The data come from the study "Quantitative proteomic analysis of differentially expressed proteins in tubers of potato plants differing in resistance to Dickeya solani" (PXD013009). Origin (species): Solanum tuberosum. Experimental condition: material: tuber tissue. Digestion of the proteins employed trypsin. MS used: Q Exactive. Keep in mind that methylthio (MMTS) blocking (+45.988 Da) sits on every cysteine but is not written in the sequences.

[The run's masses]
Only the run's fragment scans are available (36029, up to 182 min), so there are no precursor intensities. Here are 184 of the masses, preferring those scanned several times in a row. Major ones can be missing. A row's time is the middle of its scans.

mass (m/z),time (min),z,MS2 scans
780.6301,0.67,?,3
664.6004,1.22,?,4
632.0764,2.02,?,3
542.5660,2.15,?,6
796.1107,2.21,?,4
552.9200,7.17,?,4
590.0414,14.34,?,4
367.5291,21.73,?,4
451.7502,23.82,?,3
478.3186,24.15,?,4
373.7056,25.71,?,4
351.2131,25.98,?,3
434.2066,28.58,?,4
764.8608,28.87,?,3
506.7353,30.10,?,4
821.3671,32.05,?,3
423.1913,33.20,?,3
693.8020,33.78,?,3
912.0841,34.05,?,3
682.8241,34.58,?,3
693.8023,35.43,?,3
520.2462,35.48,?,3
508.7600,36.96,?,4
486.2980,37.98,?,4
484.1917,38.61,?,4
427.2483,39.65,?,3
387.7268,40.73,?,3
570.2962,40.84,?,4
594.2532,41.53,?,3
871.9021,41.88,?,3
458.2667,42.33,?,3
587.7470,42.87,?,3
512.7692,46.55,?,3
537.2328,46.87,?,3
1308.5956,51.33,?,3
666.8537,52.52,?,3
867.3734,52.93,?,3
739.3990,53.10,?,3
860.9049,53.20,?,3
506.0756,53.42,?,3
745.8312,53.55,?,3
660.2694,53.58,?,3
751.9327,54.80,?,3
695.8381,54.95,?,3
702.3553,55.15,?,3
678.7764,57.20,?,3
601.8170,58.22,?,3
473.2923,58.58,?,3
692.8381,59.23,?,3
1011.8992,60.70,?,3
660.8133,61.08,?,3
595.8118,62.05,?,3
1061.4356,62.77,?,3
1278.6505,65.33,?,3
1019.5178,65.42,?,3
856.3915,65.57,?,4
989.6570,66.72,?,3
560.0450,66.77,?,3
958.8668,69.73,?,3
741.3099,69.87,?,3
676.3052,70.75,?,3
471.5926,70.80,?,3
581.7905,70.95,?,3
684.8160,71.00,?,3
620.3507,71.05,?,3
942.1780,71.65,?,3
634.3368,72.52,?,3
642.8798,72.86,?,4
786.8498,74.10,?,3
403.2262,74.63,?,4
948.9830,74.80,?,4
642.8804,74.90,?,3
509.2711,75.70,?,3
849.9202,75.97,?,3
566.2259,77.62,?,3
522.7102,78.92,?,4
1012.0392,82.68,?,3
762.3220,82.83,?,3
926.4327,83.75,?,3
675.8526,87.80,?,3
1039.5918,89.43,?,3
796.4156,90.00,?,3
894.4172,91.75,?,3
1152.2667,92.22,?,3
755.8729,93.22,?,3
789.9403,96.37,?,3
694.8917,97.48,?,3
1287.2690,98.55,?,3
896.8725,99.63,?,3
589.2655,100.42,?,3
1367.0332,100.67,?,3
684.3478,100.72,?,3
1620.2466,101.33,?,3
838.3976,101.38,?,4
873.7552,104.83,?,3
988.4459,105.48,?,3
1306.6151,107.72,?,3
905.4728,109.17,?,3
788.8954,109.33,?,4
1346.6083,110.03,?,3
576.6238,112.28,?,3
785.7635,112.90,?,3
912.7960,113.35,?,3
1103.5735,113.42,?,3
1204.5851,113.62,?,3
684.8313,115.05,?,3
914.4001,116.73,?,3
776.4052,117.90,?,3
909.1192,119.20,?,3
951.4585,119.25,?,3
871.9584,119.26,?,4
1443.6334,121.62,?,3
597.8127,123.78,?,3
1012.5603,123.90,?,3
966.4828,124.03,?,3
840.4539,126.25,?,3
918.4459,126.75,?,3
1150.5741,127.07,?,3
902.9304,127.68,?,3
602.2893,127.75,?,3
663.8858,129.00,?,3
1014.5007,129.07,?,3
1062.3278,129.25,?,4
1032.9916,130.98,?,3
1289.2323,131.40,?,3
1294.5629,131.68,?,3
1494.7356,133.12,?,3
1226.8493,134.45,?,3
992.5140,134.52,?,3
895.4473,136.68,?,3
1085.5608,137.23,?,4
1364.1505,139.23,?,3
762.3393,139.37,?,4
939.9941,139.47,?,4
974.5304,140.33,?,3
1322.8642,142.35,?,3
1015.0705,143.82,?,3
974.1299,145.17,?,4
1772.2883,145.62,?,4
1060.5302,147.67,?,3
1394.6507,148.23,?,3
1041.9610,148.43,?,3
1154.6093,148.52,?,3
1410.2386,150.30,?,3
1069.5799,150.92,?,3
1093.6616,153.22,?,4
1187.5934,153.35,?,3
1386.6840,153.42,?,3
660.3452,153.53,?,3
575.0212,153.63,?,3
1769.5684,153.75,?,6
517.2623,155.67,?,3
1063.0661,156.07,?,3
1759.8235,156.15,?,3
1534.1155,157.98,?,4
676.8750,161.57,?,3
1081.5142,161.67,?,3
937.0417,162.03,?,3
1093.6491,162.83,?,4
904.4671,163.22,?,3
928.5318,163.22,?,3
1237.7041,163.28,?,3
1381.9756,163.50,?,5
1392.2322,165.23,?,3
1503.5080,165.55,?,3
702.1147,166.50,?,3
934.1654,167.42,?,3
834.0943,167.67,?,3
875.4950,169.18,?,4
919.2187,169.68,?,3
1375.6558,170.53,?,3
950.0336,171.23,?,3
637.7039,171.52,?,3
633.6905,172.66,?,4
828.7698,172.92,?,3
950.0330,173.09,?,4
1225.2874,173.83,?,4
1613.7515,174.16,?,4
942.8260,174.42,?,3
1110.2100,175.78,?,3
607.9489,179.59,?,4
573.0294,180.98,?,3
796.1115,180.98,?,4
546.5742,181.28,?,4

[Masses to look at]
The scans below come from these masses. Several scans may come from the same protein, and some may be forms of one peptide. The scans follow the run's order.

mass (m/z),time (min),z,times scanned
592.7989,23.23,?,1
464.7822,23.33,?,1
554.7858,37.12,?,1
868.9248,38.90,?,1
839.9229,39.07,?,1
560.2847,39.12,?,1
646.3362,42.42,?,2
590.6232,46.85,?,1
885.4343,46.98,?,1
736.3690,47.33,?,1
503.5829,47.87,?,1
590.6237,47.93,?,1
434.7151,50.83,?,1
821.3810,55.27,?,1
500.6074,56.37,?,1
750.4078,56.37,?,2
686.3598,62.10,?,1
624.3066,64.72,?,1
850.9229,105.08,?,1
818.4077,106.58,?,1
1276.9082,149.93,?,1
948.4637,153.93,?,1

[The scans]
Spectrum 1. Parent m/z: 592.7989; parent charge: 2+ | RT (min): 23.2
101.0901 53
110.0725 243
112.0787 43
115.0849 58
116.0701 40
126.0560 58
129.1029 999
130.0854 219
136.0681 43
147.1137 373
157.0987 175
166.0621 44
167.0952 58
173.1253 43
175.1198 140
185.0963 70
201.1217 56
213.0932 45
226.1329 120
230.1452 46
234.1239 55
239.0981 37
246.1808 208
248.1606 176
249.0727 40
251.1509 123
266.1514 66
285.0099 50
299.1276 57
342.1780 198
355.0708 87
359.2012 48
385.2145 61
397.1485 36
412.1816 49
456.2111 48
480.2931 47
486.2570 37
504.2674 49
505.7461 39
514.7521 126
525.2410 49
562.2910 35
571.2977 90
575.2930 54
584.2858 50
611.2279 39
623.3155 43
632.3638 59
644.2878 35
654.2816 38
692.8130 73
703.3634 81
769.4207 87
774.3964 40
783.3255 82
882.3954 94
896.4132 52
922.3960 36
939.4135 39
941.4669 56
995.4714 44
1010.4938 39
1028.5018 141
Peak identities: y1 +K (147.1137), y2 +V (246.1808), y8 (941.4669), y9 +S (1028.5018), y9^2 (514.7521), b8 (939.4135), y1-18 (129.1029), y1-17 (130.0854), y4-17 (486.2570), y9-18 (1010.4938), y9-18^2 (505.7461), b2-18 (226.1329), b8-17 (922.3960), precursor-17^2 (584.2858)
Top candidate: RSSYSTQEVK [60%]
Source protein: NAC domain-containing protein (KY290_025065, A0ABQ7UVM1), if the peptide is right

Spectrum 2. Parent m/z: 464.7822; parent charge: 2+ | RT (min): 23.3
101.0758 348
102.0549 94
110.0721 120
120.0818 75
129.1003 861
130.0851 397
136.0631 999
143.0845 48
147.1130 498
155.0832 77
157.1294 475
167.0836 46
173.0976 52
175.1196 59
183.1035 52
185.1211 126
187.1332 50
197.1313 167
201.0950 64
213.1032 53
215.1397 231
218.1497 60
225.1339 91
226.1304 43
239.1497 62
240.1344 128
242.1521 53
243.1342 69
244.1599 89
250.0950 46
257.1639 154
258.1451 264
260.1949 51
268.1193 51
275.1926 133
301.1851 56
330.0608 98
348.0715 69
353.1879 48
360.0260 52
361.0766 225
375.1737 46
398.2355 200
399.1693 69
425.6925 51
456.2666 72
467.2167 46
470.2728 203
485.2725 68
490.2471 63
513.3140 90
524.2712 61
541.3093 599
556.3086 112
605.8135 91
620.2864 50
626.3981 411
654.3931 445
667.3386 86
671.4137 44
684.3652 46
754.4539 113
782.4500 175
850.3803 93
Peak identities: y1 +K (147.1130), b4 (470.2728), b5 +A (541.3093), b6 +I (654.3931), b7 +Q (782.4500), y1-17 (130.0851), y2-17 (258.1451), a5 (513.3140), a6 (626.3981), a7 (754.4539), precursor-17^2 (456.2666), immonium E (102.0549)
Top candidate: RIAEAIQK [45%]

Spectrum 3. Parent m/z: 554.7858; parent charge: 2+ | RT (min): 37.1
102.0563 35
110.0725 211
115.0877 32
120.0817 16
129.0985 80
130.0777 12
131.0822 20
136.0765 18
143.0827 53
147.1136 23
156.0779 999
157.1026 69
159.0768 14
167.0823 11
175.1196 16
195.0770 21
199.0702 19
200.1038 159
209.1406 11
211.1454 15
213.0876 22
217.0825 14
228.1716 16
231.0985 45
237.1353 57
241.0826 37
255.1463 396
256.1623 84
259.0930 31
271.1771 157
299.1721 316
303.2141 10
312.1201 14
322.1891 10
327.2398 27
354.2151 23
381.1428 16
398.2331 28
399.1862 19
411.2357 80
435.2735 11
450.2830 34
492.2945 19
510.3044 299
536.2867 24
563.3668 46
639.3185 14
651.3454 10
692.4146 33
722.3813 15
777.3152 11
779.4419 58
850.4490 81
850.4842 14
Peak identities: y1 +K (147.1136), y2 +R (303.2141), y3 +F (450.2830), y4 +I (563.3668), y5 +E (692.4146), y6 +S (779.4419), y7 +A (850.4842), b2 +EE (259.0930), b2-18 (241.0826), b3-18 (312.1201), a1 (102.0563), a2 (231.0985), immonium F (120.0817)
Top candidate: EEASEIFRK [90%]
Source protein: 6-phosphogluconate dehydrogenase, decarboxylating (KY290_010147, A0ABQ7VZ52)

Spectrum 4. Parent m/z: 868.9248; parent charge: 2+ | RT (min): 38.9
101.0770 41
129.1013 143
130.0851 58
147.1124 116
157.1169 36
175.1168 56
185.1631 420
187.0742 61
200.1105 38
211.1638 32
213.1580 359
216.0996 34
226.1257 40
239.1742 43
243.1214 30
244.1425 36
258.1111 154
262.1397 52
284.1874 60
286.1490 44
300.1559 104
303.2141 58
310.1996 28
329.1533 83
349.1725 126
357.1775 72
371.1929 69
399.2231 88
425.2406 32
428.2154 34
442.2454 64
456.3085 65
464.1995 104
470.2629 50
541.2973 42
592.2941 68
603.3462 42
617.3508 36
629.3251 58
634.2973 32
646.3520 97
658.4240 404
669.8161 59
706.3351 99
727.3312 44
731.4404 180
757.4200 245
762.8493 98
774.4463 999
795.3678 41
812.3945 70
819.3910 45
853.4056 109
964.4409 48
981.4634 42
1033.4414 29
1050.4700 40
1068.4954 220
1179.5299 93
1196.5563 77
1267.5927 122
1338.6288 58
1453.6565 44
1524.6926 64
Peak identities: y1 +K (147.1124), y2 +D (262.1397), y3 +S (349.1725), y4 +D (464.1995), y5 +K (592.2941), y6 +N (706.3351), y7 +F (853.4056), y8 +Q (981.4634), y9 +S (1068.4954), y10 +Q (1196.5563), y11 +A (1267.5927), y11^2 (634.2973), y12 +A (1338.6288), y12^2 (669.8161), y13 +D (1453.6565), y13^2 (727.3312), y14 +A (1524.6926), y14^2 (762.8493), y15^2 +L (819.3910), b2 +VL (213.1580), b4 +AD (399.2231), b5 +A (470.2629), b6 +A (541.2973), y1-18 (129.1013), y1-17 (130.0851), y8-17 (964.4409), y10-17 (1179.5299), a2 (185.1631), int. QS (216.0996), int. LAD (300.1559), int. LADA (371.1929)
Top candidate: VLADAAQSQFNKDSDK [99%]
Source protein: Uncharacterized protein (KY290_023828, A0ABQ7UP06)

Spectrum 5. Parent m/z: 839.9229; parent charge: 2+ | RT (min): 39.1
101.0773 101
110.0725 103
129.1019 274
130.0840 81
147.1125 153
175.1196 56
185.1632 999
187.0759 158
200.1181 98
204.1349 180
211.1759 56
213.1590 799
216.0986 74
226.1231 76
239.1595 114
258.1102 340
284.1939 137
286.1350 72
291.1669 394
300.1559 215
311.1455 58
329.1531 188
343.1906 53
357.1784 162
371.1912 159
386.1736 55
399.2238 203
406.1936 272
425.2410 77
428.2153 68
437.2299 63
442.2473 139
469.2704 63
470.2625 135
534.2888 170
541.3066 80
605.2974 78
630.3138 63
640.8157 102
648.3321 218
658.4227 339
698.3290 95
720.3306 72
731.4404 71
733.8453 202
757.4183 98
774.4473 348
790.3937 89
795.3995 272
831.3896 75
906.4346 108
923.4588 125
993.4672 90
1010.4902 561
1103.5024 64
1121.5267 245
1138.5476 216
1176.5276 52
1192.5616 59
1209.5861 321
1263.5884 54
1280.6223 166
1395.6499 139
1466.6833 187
Peak identities: y1 +K (147.1125), y2 +G (204.1349), y3 +S (291.1669), y4 +D (406.1936), y5 +K (534.2888), y6 +N (648.3321), y7 +F (795.3995), y8 +Q (923.4588), y9 +S (1010.4902), y10 +Q (1138.5476), y11 +A (1209.5861), y11^2 (605.2974), y12 +A (1280.6223), y12^2 (640.8157), y13 +D (1395.6499), y13^2 (698.3290), y14 +A (1466.6833), y14^2 (733.8453), y15^2 +L (790.3937), b2 +VL (213.1590), b3 +A (284.1939), b4 +D (399.2238), b5 +A (470.2625), y1-18 (129.1019), y1-17 (130.0840), y8-17 (906.4346), y9-17 (993.4672), y10-17 (1121.5267), y11-17 (1192.5616), y12-17 (1263.5884), a2 (185.1632), int. QS (216.0986), int. ADA (258.1102), int. LAD (300.1559), int. LADA (371.1912)
Top candidate: VLADAAQSQFNKDSGK [99%]
Source protein: a variant or close relative of Uncharacterized protein (KY290_023828, A0ABQ7UP06)

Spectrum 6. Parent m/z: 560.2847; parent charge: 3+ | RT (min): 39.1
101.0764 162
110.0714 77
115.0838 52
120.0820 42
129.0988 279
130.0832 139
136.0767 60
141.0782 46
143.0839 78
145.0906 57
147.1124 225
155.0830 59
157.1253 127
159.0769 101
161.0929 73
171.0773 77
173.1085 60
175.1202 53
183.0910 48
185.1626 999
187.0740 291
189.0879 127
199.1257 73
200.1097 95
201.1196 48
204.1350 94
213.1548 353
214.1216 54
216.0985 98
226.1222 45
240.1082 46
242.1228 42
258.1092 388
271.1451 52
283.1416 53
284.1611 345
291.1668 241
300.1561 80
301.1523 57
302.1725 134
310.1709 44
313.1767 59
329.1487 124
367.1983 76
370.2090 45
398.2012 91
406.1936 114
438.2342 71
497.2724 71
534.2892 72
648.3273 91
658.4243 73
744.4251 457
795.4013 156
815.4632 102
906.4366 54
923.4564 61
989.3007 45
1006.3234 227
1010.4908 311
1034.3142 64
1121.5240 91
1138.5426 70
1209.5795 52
The same neutral mass as scan 5, in a different charge state and at about the same time. Recurring here: that scan's y4, y5, y6, y7, y8, y9, y10 and y11.
Peak identities: y1 +K (147.1124), y2 +G (204.1350), y3 +S (291.1668), y4 +D (406.1936), y5 +K (534.2892), y6 +N (648.3273), y7 +F (795.4013), y7^2 (398.2012), y8 +Q (923.4564), y9 +S (1010.4908), y10 +Q (1138.5426), y11 +A (1209.5795), y8-17 (906.4366), y10-17 (1121.5240), a2 (185.1626), int. ADA (258.1092), int. LAD (300.1561), immonium F (120.0820)
Top candidate: VLADAAQSQFNKDSGK [99%]
Source protein: a variant or close relative of Uncharacterized protein (KY290_023828, A0ABQ7UP06)

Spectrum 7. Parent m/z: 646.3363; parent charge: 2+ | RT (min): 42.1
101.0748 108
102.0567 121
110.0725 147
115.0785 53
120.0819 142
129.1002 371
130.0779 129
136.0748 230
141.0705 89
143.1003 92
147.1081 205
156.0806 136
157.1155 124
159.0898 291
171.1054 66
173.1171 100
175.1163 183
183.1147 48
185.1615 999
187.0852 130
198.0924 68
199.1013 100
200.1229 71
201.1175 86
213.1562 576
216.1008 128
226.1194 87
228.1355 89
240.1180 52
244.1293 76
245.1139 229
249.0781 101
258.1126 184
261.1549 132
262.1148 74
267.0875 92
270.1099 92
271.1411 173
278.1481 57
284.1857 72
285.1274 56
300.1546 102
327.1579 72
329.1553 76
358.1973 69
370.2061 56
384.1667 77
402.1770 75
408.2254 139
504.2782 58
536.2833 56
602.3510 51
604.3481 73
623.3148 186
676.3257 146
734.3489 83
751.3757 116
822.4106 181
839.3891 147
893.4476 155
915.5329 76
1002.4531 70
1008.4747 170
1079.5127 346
Relative to scan 5, this peptide measures about 387.17 Da lighter. Moved by the same mass: that scan's y6 to 261.1549 (y2 here), y7 to 408.2254 (y3 here), y8 to 536.2833 (y4 here), y9 to 623.3148 (y5 here), y10 to 751.3757 (y6 here).
Peak identities: y2 +NK (261.1549), y3 +F (408.2254), y4 +Q (536.2833), y5 +S (623.3148), y6 +Q (751.3757), y7 +A (822.4106), y8 +A (893.4476), y9 +D (1008.4747), y10 +A (1079.5127), y2-17 (244.1293), y6-17 (734.3489), int. AAQ (271.1411), int. LAD (300.1546), immonium F (120.0819)
Top candidate: VLADAAQSQFNK [99%]
Source protein: Uncharacterized protein (KY290_023828, A0ABQ7UP06)

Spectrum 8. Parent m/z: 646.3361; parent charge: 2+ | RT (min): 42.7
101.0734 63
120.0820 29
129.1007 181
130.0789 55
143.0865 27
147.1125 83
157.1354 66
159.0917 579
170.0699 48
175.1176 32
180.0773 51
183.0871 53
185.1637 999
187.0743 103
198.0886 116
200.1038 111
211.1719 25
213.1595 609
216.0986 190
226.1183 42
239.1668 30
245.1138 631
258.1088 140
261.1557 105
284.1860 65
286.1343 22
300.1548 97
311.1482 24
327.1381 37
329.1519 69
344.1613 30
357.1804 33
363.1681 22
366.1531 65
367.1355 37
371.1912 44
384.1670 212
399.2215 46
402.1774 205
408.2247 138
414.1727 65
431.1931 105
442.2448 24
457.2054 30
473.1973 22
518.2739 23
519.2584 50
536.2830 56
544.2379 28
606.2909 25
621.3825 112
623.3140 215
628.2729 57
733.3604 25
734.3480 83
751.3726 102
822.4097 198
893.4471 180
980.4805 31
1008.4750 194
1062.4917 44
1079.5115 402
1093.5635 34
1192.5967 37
The same precursor as scan 7. Shared peaks include scan 7's y3, y4, y5, y6, y7, y8, y9 and y10.
Peak identities: y1 +K (147.1125), y2 +N (261.1557), y3 +F (408.2247), y4 +Q (536.2830), y5 +S (623.3140), y6 +Q (751.3726), y7 +A (822.4097), y8 +A (893.4471), y9 +D (1008.4750), y10 +A (1079.5115), y11 +L (1192.5967), b2 +VL (213.1595), b4 +AD (399.2215), y1-18 (129.1007), y4-18 (518.2739), y4-17 (519.2584), y5-17 (606.2909), y6-18 (733.3604), y6-17 (734.3480), y10-17 (1062.4917), a2 (185.1637), int. QS-18 (198.0886), int. AQ (200.1038), int. QS (216.0986), int. ADA (258.1088), int. LAD (300.1548), int. SQF (363.1681), int. LADA (371.1912), immonium F (120.0820)
Top candidate: VLADAAQSQFNK [99%]
Source protein: Uncharacterized protein (KY290_023828, A0ABQ7UP06)

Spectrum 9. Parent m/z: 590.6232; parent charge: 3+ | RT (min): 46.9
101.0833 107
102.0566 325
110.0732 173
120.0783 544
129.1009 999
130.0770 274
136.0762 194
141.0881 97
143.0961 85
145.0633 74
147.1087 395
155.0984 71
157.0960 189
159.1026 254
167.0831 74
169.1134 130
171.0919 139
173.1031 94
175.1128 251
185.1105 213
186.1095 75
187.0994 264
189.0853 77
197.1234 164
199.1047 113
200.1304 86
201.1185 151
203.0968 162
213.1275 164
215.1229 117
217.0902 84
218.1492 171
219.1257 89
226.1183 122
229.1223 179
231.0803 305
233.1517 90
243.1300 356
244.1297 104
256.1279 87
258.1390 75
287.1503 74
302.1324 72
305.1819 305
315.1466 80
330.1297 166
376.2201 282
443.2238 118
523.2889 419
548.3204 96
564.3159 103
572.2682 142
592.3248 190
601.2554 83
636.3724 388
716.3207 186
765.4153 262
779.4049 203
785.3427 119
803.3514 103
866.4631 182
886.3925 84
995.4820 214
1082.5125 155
Peak identities: y2 +AK (218.1492), y3 +S (305.1819), y4 +A (376.2201), y5 +F (523.2889), y6 +L (636.3724), y7 +E (765.4153), y8 +T (866.4631), b5 (443.2238), b6 +E (572.2682), b8 +SG (716.3207), b9 +S (803.3514), y1-18 (129.1009), b3-18^2 (120.0783), b9-18 (785.3427), b10-18 (886.3925), immonium E (102.0566)
Top candidate: KAGGEESGSTTELFASAK [99%]
Source protein: Uncharacterized protein (KY290_023828, A0ABQ7UP06)

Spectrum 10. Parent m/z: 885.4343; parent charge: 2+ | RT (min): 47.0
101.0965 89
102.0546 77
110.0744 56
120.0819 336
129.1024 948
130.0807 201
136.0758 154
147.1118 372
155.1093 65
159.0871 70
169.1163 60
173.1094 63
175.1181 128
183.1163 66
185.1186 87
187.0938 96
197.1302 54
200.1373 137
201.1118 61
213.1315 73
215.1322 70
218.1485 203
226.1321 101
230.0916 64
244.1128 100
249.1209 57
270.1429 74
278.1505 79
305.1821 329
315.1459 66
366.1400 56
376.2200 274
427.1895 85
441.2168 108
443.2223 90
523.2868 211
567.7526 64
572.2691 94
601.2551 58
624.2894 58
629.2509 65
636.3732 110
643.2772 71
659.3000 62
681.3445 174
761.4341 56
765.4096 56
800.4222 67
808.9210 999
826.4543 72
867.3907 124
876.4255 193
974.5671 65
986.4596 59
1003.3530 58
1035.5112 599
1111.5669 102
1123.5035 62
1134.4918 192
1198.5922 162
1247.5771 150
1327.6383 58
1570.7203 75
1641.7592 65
The same neutral mass as scan 9, in a different charge state and at about the same time. The peaks in common include that scan's b5, b6, y2, y3, y4, y5, y6 and y7.
Peak identities: y1 +K (147.1118), y2 +A (218.1485), y3 +S (305.1821), y4 +A (376.2200), y5 +F (523.2868), y6 +L (636.3732), y7 +E (765.4096), y11 (1111.5669), y12 +S (1198.5922), y13 +E (1327.6383), y16 +GGE (1570.7203), y17 +A (1641.7592), b2 +KA (200.1373), b5 +GGE (443.2223), b6 +E (572.2691), b7 +S (659.3000), b12 (1134.4918), b12^2 (567.7526), b13 +L (1247.5771), b13^2 (624.2894), y1-18 (129.1024), b2-17 (183.1163), precursor-18^2 (876.4255), immonium E (102.0546), immonium F (120.0819)
Top candidate: KAGGEESGSTTELFASAK [99%]
Source protein: Uncharacterized protein (KY290_023828, A0ABQ7UP06)

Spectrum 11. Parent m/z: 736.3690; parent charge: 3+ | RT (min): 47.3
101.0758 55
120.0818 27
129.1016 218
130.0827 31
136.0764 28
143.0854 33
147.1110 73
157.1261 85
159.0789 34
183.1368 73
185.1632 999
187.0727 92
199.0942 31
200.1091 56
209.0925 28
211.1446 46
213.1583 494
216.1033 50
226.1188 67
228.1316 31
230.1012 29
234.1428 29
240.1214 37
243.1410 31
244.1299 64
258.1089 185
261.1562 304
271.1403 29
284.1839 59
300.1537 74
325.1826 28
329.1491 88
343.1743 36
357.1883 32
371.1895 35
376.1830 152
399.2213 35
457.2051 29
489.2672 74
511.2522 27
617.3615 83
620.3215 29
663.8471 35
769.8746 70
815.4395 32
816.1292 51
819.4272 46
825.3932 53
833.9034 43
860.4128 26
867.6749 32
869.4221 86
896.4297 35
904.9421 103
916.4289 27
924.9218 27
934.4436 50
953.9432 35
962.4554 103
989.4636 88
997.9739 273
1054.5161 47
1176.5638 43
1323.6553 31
Compared with scan 4, the neutral mass is about 470.25 Da heavier. Recurring here: scan 4's b2, b4 and y1. Moved by the same mass, divided by the ion's charge: that scan's y3 to 819.4272 (y7 here), y4 to 934.4436 (y8 here), y7 to 1323.6553 (y11 here), y11^2 to 869.4221 (y15^2 here), y12^2 to 904.9421 (y16^2 here).
Peak identities: y1 +K (147.1110), y2 +N (261.1562), y3 +D (376.1830), y4 +I (489.2672), y5 +K (617.3615), y7 +SD (819.4272), y8 +D (934.4436), y11 +FNK (1323.6553), y13^2 +SQ (769.8746), y14^2 +Q (833.9034), y15^2 +A (869.4221), y16^2 +A (904.9421), y17^2 +D (962.4554), y18^2 +A (997.9739), y19^2 +L (1054.5161), b2 +VL (213.1583), b4 +AD (399.2213), y1-18 (129.1016), y2-17 (244.1299), y8-18 (916.4289), y14-17^2 (825.3932), y15-18^2 (860.4128), y16-17^2 (896.4297), y17-17^2 (953.9432), y18-17^2 (989.4636), a2 (185.1632), int. AD (187.0727), int. ADA (258.1089), int. AAQ (271.1403), int. LAD (300.1537), int. LADA (371.1895), immonium F (120.0818)
Top candidate: VLADAAQSQFNKDSDKIDNK [99%]
Source protein: Uncharacterized protein (KY290_023828, A0ABQ7UP06)

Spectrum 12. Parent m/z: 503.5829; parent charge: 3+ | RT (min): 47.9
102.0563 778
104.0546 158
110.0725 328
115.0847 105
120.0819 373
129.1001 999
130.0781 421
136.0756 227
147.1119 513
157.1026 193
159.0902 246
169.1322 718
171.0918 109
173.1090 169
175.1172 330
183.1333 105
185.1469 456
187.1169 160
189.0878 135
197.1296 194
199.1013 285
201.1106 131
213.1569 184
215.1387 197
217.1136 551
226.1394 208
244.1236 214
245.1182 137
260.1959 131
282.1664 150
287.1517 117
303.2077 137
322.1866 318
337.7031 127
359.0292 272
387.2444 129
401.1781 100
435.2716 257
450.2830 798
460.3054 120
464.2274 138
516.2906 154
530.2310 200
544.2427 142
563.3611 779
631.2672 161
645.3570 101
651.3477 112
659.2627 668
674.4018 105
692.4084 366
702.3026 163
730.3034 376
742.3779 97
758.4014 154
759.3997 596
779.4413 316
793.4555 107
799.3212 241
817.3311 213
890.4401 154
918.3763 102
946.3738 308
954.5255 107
Against scan 3, the neutral mass is about 400.17 Da heavier. Recurring here: scan 3's y1, y3, y4, y5 and y6. Shifted by that mass: that scan's b2 to 659.2627 (b5 here).
Peak identities: y1 +K (147.1119), y3 +FR (450.2830), y4 +I (563.3611), y5 +E (692.4084), y6 +S (779.4413), b3 +DER (401.1781), b5 +EE (659.2627), b6 +A (730.3034), b7 +S (817.3311), b8 +E (946.3738), y5-18 (674.4018), y5-18^2 (337.7031), b7-18 (799.3212), a5 (631.2672), a6 (702.3026), a8 (918.3763), immonium E (102.0563), immonium F (120.0819)
Top candidate: DEREEASEIFRK [99%]
Source protein: 6-phosphogluconate dehydrogenase, decarboxylating (KY290_010147, A0ABQ7VZ52)

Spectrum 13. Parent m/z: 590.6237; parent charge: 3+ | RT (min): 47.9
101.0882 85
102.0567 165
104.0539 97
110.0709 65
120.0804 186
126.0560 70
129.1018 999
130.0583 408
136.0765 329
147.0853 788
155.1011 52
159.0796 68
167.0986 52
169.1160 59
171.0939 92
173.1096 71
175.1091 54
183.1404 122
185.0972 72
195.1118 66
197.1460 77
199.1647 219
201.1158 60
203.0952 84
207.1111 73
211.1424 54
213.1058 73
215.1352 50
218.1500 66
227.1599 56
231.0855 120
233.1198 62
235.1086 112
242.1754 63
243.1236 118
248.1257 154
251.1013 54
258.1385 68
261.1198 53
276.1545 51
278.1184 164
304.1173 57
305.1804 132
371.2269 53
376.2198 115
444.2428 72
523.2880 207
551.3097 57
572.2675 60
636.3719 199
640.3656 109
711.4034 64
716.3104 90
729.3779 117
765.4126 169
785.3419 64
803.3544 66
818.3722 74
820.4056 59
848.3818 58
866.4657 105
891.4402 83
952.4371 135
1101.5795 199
Same precursor as scan 9. The peaks in common include that scan's b9, y2, y3, y4, y5, y6, y7 and y8.
Peak identities: y2 +AK (218.1500), y3 +S (305.1804), y4 +A (376.2198), y5 +F (523.2880), y6 +L (636.3719), y7 +E (765.4126), y8 +T (866.4657), b6 (572.2675), b9 +SGS (803.3544), y1-18 (129.1018), b3-18^2 (120.0804), b9-18 (785.3419)
Top candidate: KAGGEESGSTTELFASAK [99%]
Source protein: Uncharacterized protein (KY290_023828, A0ABQ7UP06)

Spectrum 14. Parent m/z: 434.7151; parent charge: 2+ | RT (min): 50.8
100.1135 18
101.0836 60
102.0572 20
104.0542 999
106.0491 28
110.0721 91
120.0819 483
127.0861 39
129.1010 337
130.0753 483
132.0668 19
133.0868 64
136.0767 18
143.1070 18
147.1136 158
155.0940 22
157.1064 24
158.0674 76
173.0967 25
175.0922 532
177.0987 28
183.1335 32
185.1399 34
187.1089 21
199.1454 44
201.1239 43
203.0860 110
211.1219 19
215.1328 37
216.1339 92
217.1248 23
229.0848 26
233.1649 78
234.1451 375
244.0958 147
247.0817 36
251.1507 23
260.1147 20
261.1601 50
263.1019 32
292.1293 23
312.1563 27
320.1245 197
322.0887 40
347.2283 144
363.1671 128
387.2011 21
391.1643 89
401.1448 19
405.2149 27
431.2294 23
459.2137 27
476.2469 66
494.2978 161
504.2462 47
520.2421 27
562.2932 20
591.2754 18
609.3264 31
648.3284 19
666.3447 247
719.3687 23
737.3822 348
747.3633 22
Peak identities: y1 +K (147.1136), y2 +S (234.1451), y3 +L (347.2283), y4 +F (494.2978), y5 +D (609.3264), y6 +G (666.3447), y7 +A (737.3822), b2 +MA (203.0860), y1-18 (129.1010), y2-18 (216.1339), y6-18 (648.3284), y7-18 (719.3687), a2 (175.0922), int. LS (201.1239), int. FL-28 (233.1649), int. FL (261.1601), int. DF (263.1019), int. GDF (320.1245), int. AGDF (391.1643), immonium M (104.0542), immonium F (120.0819)
Top candidate: MAGDFLSK [99%]
Source protein: a variant or close relative of Uncharacterized protein (KY290_023828, A0ABQ7UP06)

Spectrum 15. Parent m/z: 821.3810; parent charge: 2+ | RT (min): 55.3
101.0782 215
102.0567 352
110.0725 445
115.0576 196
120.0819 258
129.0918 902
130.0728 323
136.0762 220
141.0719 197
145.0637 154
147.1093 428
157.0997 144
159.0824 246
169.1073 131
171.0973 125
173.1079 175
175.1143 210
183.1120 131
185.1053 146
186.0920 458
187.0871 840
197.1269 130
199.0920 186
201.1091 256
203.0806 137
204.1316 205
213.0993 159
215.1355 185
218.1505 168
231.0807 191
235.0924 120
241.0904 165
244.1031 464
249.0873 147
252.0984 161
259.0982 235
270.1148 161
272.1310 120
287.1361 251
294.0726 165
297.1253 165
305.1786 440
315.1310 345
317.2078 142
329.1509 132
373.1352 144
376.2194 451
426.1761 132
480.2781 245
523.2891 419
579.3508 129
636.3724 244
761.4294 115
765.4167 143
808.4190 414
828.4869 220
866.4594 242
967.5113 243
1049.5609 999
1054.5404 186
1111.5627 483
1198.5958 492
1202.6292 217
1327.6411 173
Relative to scan 9, this peptide measures about 128.10 Da lighter. Shared peaks include that scan's y2, y3, y4, y5, y6, y7 and y8. Shifted by that mass: that scan's b5 to 315.1310 (b4 here).
Peak identities: y2 +AK (218.1505), y3 +S (305.1786), y4 +A (376.2194), y5 +F (523.2891), y6 +L (636.3724), y7 +E (765.4167), y8 +T (866.4594), y9 +T (967.5113), y10 +S (1054.5404), y11 +G (1111.5627), y12 +S (1198.5958), y13 +E (1327.6411), b4 (315.1310), a4 (287.1361), int. GGEE (373.1352), immonium E (102.0567), immonium F (120.0819)
Top candidate: AGGEESGSTTELFASAK [99%]
Source protein: Uncharacterized protein (KY290_023828, A0ABQ7UP06)

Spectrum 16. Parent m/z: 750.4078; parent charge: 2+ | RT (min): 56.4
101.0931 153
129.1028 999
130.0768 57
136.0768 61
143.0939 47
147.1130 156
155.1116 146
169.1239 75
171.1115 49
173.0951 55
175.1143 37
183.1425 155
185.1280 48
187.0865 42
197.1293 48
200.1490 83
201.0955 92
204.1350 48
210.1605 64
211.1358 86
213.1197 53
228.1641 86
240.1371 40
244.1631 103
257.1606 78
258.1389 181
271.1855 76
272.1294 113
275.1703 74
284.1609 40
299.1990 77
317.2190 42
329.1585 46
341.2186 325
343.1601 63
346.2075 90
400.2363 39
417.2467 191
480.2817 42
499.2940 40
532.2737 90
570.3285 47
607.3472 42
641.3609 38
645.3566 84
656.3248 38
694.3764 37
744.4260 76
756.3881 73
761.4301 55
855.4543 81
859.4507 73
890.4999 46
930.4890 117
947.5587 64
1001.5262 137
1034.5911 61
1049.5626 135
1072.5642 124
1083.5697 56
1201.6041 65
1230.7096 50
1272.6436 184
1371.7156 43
Peak identities: y1 +K (147.1130), y2 +Q (275.1703), y3 +A (346.2075), y4 +A (417.2467), y5 +D (532.2737), y6 +L (645.3566), y7 +V (744.4260), y8 +D (859.4507), y9 +A (930.4890), y10 +A (1001.5262), y11 +A (1072.5642), y12 +E (1201.6041), y13 +A (1272.6436), y14 +V (1371.7156), b6 (570.3285), b7 +A (641.3609), b8 +D (756.3881), b9 +V (855.4543), b11 +LD (1083.5697), y1-18 (129.1028), y2-18 (257.1606), b2-18 (210.1605), int. AEAA (343.1601)
Top candidate: KVAEAAADVLDAAQK [99%]
Source protein: Uncharacterized protein (KY290_023828, A0ABQ7UP06)

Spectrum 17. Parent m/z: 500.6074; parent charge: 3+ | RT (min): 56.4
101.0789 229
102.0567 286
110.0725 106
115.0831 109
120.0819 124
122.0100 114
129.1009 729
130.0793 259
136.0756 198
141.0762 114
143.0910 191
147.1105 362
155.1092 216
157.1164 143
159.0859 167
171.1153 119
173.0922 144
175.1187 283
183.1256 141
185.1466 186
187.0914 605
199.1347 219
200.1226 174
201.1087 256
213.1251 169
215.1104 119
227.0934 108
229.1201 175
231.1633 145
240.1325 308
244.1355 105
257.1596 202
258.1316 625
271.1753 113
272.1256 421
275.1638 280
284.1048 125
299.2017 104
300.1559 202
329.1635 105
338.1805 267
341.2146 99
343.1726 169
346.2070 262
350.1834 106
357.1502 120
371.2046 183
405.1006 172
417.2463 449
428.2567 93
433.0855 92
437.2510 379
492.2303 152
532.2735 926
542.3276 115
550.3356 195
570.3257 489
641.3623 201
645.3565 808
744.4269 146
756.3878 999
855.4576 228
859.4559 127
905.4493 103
The same neutral mass as scan 16, at another charge and at about the same time. The peaks in common include that scan's b9, y1, y3, y4, y5, y6, y7 and y8.
Peak identities: y1 +K (147.1105), y3 +AQ (346.2070), y4 +A (417.2463), y5 +D (532.2735), y6 +L (645.3565), y7 +V (744.4269), y8 +D (859.4559), b6 (570.3257), b7 +A (641.3623), b8 +D (756.3878), b9 +V (855.4576), y1-18 (129.1009), y2-18 (257.1596), a6 (542.3276), int. AEA (272.1256), int. VAE (300.1559), immonium E (102.0567)
Top candidate: KVAEAAADVLDAAQK [99%]
Source protein: Uncharacterized protein (KY290_023828, A0ABQ7UP06)

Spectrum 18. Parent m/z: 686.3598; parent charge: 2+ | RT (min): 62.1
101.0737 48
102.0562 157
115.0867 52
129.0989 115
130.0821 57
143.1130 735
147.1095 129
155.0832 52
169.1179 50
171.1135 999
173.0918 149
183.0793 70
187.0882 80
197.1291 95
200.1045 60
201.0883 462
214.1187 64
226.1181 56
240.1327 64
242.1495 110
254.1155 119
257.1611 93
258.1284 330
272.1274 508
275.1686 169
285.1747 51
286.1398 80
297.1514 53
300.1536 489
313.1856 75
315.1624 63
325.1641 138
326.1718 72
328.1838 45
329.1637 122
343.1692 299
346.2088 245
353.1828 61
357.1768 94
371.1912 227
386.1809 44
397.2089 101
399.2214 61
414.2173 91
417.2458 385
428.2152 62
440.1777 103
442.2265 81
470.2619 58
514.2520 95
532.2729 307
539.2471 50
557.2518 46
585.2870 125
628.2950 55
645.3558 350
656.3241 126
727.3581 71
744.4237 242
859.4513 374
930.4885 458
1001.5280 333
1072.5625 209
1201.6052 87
Relative to scan 17, the neutral mass is about 128.10 Da lighter. Recurring here: scan 17's y3, y4, y5, y6, y7 and y8. Shifted by that mass: scan 17's b6 to 442.2265 (b5 here), b8 to 628.2950 (b7 here), b9 to 727.3581 (b8 here).
Peak identities: y2 +QK (275.1686), y3 +A (346.2088), y4 +A (417.2458), y5 +D (532.2729), y6 +L (645.3558), y7 +V (744.4237), y8 +D (859.4513), y9 +A (930.4885), y10 +A (1001.5280), y11 +A (1072.5625), y12 +E (1201.6052), b2 +VA (171.1135), b3 +E (300.1536), b4 +A (371.1912), b5 +A (442.2265), b7 +AD (628.2950), b8 +V (727.3581), y2-18 (257.1611), b4-18 (353.1828), int. AE-28 (173.0918), int. AQ (200.1045), int. AE (201.0883), int. AAA (214.1187), int. ADV (286.1398), int. DVL (328.1838), int. AADV (357.1768), int. ADVL (399.2214), immonium E (102.0562)
Top candidate: VAEAAADVLDAAQK [99%]
Source protein: Uncharacterized protein (KY290_023828, A0ABQ7UP06)

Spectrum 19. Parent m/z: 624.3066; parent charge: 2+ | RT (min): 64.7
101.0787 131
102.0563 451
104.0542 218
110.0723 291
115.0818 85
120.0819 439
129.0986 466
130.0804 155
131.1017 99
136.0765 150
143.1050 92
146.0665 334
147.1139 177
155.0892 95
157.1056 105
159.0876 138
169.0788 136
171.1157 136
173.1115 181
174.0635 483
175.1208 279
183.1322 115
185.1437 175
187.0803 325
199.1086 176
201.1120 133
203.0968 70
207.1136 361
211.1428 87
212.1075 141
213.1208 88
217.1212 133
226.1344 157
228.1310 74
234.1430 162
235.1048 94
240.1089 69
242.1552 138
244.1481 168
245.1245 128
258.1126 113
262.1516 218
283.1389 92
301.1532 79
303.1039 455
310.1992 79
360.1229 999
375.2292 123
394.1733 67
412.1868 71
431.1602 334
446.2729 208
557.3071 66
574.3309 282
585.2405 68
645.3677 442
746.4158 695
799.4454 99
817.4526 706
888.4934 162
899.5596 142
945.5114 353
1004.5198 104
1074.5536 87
Peak identities: y1 +R (175.1208), y2 +S (262.1516), y4 +AL (446.2729), y5 +Q (574.3309), y6 +A (645.3677), y7 +T (746.4158), y8 +A (817.4526), y9 +A (888.4934), y10 +G (945.5114), y11 +E (1074.5536), b2 +(ac)-ME (303.1039), b3 +G (360.1229), b4 +A (431.1602), y2-17 (245.1245), y5-17 (557.3071), y8-18 (799.4454), int. TAQ-18 (283.1389), int. TAQ (301.1532), immonium E (102.0563), immonium M (104.0542)
Top candidate: (ac)-MEGAATAQALSR [99%]
Source protein: 6-phosphogluconate dehydrogenase, decarboxylating (KY290_010147, A0ABQ7VZ52)

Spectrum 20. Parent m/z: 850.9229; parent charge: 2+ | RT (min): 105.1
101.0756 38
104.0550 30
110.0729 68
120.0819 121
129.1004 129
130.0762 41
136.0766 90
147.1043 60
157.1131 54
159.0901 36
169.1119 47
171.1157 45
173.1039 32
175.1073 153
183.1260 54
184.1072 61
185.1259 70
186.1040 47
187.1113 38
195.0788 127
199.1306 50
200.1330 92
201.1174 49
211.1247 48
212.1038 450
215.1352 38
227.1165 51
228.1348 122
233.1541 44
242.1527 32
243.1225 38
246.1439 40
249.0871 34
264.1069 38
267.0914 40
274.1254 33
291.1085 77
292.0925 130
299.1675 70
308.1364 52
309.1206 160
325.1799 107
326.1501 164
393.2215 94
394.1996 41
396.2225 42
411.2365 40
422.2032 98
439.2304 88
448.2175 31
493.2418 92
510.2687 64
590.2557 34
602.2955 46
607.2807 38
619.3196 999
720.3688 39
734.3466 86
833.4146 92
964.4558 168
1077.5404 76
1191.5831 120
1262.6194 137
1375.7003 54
Peak identities: y3 +FAR (393.2215), y5 +PE (619.3196), y6 +D (734.3466), y7 +V (833.4146), y8 +M (964.4558), y9 +L (1077.5404), y10 +N (1191.5831), y11 +A (1262.6194), y12 +L (1375.7003), b2 +NP (212.1038), b4 +NL (439.2304), b5 +A (510.2687), y5-17 (602.2955), b2-17 (195.0788), b3-18 (308.1364), b3-17 (309.1206), b4-17 (422.2032), b5-17 (493.2418), b6-17 (607.2807), b7-17 (720.3688), a2 (184.1072), a4 (411.2365), int. NL (228.1348), int. PNLA (396.2225), immonium M (104.0550), immonium F (120.0819)
Top candidate: NPNLANLMVDPEFAR [99%]
Source protein: 6-phosphogluconate dehydrogenase, decarboxylating (KY290_010147, A0ABQ7VZ52)

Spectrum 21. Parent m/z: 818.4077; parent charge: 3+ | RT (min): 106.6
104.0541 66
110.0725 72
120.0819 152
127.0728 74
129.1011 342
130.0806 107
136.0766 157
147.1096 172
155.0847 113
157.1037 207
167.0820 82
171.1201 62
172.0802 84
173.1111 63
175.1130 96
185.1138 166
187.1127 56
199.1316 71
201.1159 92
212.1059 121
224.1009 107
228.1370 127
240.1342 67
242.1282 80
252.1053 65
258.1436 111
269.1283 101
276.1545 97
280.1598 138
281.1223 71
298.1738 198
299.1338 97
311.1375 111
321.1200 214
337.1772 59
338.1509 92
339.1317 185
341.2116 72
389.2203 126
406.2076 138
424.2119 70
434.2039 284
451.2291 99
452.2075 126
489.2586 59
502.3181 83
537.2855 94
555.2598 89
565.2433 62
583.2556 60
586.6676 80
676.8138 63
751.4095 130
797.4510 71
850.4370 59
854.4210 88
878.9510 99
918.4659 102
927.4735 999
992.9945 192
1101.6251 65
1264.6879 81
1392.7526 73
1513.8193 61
Peak identities: y2 +EK (276.1545), y4 +IL (502.3181), y9 (1101.6251), y10 +Y (1264.6879), y12 +GA (1392.7526), y15^2 +GSY (850.4370), y16^2 +G (878.9510), y17^2 +P (927.4735), y18^2 +M (992.9945), b3 +NGP (269.1283), y1-18 (129.1011), y2-18 (258.1436), y17-18^2 (918.4659), b4-18 (338.1509), b4-17 (339.1317), b5-18 (451.2291), b5-17 (452.2075), b6-17 (583.2556), int. PSL (298.1738), int. PGGS (299.1338), immonium M (104.0541), immonium Y (136.0766)
Top candidate: NGPSLMPGGSYGAYTNIRDILEK [90%]
Source protein: 6-phosphogluconate dehydrogenase, decarboxylating (KY290_010147, A0ABQ7VZ52)

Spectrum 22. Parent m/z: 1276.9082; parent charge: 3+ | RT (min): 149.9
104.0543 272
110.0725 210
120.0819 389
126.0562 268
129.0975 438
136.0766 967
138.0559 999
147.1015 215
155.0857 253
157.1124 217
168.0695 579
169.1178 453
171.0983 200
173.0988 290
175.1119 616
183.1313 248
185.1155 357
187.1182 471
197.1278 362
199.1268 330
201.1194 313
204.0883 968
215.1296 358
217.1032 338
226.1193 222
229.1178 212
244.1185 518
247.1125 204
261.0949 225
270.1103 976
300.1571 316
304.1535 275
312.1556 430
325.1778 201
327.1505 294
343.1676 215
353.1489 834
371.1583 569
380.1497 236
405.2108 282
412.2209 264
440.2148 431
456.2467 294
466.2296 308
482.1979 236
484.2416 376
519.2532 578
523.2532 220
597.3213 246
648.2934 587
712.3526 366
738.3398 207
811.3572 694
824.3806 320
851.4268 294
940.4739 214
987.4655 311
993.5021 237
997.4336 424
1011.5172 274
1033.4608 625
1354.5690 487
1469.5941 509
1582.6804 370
Peak identities: y3 +TER (405.2108), y4 +N (519.2532), y5 +E (648.2934), y6 +Y (811.3572), y7 +W (997.4336), y11 (1354.5690), y12 +D (1469.5941), y13 +I (1582.6804), y18^2 (1033.4608), b5 (412.2209), b10 (940.4739), b11 +A (1011.5172), b8-18 (738.3398), b9-18 (851.4268), b11-18 (993.5021), int. PGD (270.1103), int. PVD (312.1556), int. PGDT (371.1583), int. PVDQ (440.2148), int. PGDTI (484.2416), int. PGDTII (597.3213), immonium M (104.0543), immonium Y (136.0766)
Top candidate: AGSPVDQTIAALSEYMEPGDTIIDGGNEWYENTER [90%]
Source protein: 6-phosphogluconate dehydrogenase, decarboxylating (KY290_010147, A0ABQ7VZ52)

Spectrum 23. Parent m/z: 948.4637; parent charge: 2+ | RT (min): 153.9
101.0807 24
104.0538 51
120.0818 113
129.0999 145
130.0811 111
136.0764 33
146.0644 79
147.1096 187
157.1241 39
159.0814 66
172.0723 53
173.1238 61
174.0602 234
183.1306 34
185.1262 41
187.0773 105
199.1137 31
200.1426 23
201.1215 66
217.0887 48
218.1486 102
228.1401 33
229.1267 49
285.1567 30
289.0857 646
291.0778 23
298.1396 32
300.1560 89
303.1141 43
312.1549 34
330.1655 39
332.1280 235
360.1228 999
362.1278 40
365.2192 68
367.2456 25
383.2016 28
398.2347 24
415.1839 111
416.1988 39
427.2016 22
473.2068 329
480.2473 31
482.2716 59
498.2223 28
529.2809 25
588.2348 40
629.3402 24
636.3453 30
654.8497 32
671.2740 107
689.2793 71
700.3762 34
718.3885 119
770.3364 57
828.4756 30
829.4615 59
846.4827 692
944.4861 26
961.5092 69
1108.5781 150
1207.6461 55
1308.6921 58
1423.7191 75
Peak identities: y2 +AK (218.1486), y3 +F (365.2192), y4 +D (480.2473), y5 +R (636.3453), y7 +PL (846.4827), y8 +D (961.5092), y9 +F (1108.5781), y10 +V (1207.6461), y11 +T (1308.6921), y11^2 (654.8497), y12 +D (1423.7191), b1 +(ac)-M (174.0602), b2 +D (289.0857), b3 +A (360.1228), b4 +L (473.2068), b5 +D (588.2348), b6 +T (689.2793), y2-17 (201.1215), y7-18 (828.4756), y7-17 (829.4615), y8-17 (944.4861), b6-18 (671.2740), b7-18 (770.3364), a1 (146.0644), a3 (332.1280), int. DAL (300.1560), int. LDT-18 (312.1549), int. LDT (330.1655), int. PLR (367.2456), int. DALD (415.1839), int. DPLR (482.2716), int. PLRDF (629.3402), int. PLRDFA (700.3762), immonium M (104.0538), immonium F (120.0818)
Top candidate: (ac)-MDALDTVFDPLRDFAK [99%]
Source protein: Protein transport protein Sec61 subunit gamma (KY290_028962, A0ABQ7UJD6)

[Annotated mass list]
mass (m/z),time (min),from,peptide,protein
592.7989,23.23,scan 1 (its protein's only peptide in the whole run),RSSYSTQEVK (uncertain),"NAC domain-containing protein (A0ABQ7UVM1), if the peptide is right (rests on one peptide)"
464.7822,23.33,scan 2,RIAEAIQK (only a guess),-
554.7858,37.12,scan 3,EEASEIFRK,"6-phosphogluconate dehydrogenase, decarboxylating (A0ABQ7VZ52)"
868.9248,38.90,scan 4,VLADAAQSQFNKDSDK,Uncharacterized protein (A0ABQ7UP06)
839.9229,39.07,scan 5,VLADAAQSQFNKDSGK,a variant or close relative of Uncharacterized protein (A0ABQ7UP06)
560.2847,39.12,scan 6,VLADAAQSQFNKDSGK,a variant or close relative of Uncharacterized protein (A0ABQ7UP06)
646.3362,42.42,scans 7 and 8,VLADAAQSQFNK,Uncharacterized protein (A0ABQ7UP06)
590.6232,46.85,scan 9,KAGGEESGSTTELFASAK,Uncharacterized protein (A0ABQ7UP06)
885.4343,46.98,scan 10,KAGGEESGSTTELFASAK,Uncharacterized protein (A0ABQ7UP06)
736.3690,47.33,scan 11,VLADAAQSQFNKDSDKIDNK,Uncharacterized protein (A0ABQ7UP06)
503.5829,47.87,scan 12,DEREEASEIFRK,"6-phosphogluconate dehydrogenase, decarboxylating (A0ABQ7VZ52)"
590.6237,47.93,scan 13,KAGGEESGSTTELFASAK,Uncharacterized protein (A0ABQ7UP06)
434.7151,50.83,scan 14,MAGDFLSK,a variant or close relative of Uncharacterized protein (A0ABQ7UP06)
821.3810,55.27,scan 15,AGGEESGSTTELFASAK,Uncharacterized protein (A0ABQ7UP06)
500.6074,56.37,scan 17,KVAEAAADVLDAAQK,Uncharacterized protein (A0ABQ7UP06)
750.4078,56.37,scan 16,KVAEAAADVLDAAQK,Uncharacterized protein (A0ABQ7UP06)
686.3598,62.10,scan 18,VAEAAADVLDAAQK,Uncharacterized protein (A0ABQ7UP06)
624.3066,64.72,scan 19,(ac)-MEGAATAQALSR,"6-phosphogluconate dehydrogenase, decarboxylating (A0ABQ7VZ52)"
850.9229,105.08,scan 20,NPNLANLMVDPEFAR,"6-phosphogluconate dehydrogenase, decarboxylating (A0ABQ7VZ52)"
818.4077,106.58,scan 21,NGPSLMPGGSYGAYTNIRDILEK,"6-phosphogluconate dehydrogenase, decarboxylating (A0ABQ7VZ52)"
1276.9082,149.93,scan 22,AGSPVDQTIAALSEYMEPGDTIIDGGNEWYENTER,"6-phosphogluconate dehydrogenase, decarboxylating (A0ABQ7VZ52)"
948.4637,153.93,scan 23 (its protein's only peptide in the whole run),(ac)-MDALDTVFDPLRDFAK,Protein transport protein Sec61 subunit gamma (A0ABQ7UJD6) (rests on one peptide)

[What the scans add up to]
- Scans 3, 12, 19, 20, 21 and 22: 6 peptides of 6-phosphogluconate dehydrogenase, decarboxylating (KY290_010147, A0ABQ7VZ52). These scans cover residues 1-12, 86-120, 146-168, 305-316 and 401-415 of its 495 residues.
- Scans 4, 5, 6, 7, 8, 9, 10, 11, 13, 14, 15, 16, 17 and 18: 9 peptides of Uncharacterized protein (KY290_023828, A0ABQ7UP06) or of its close relatives.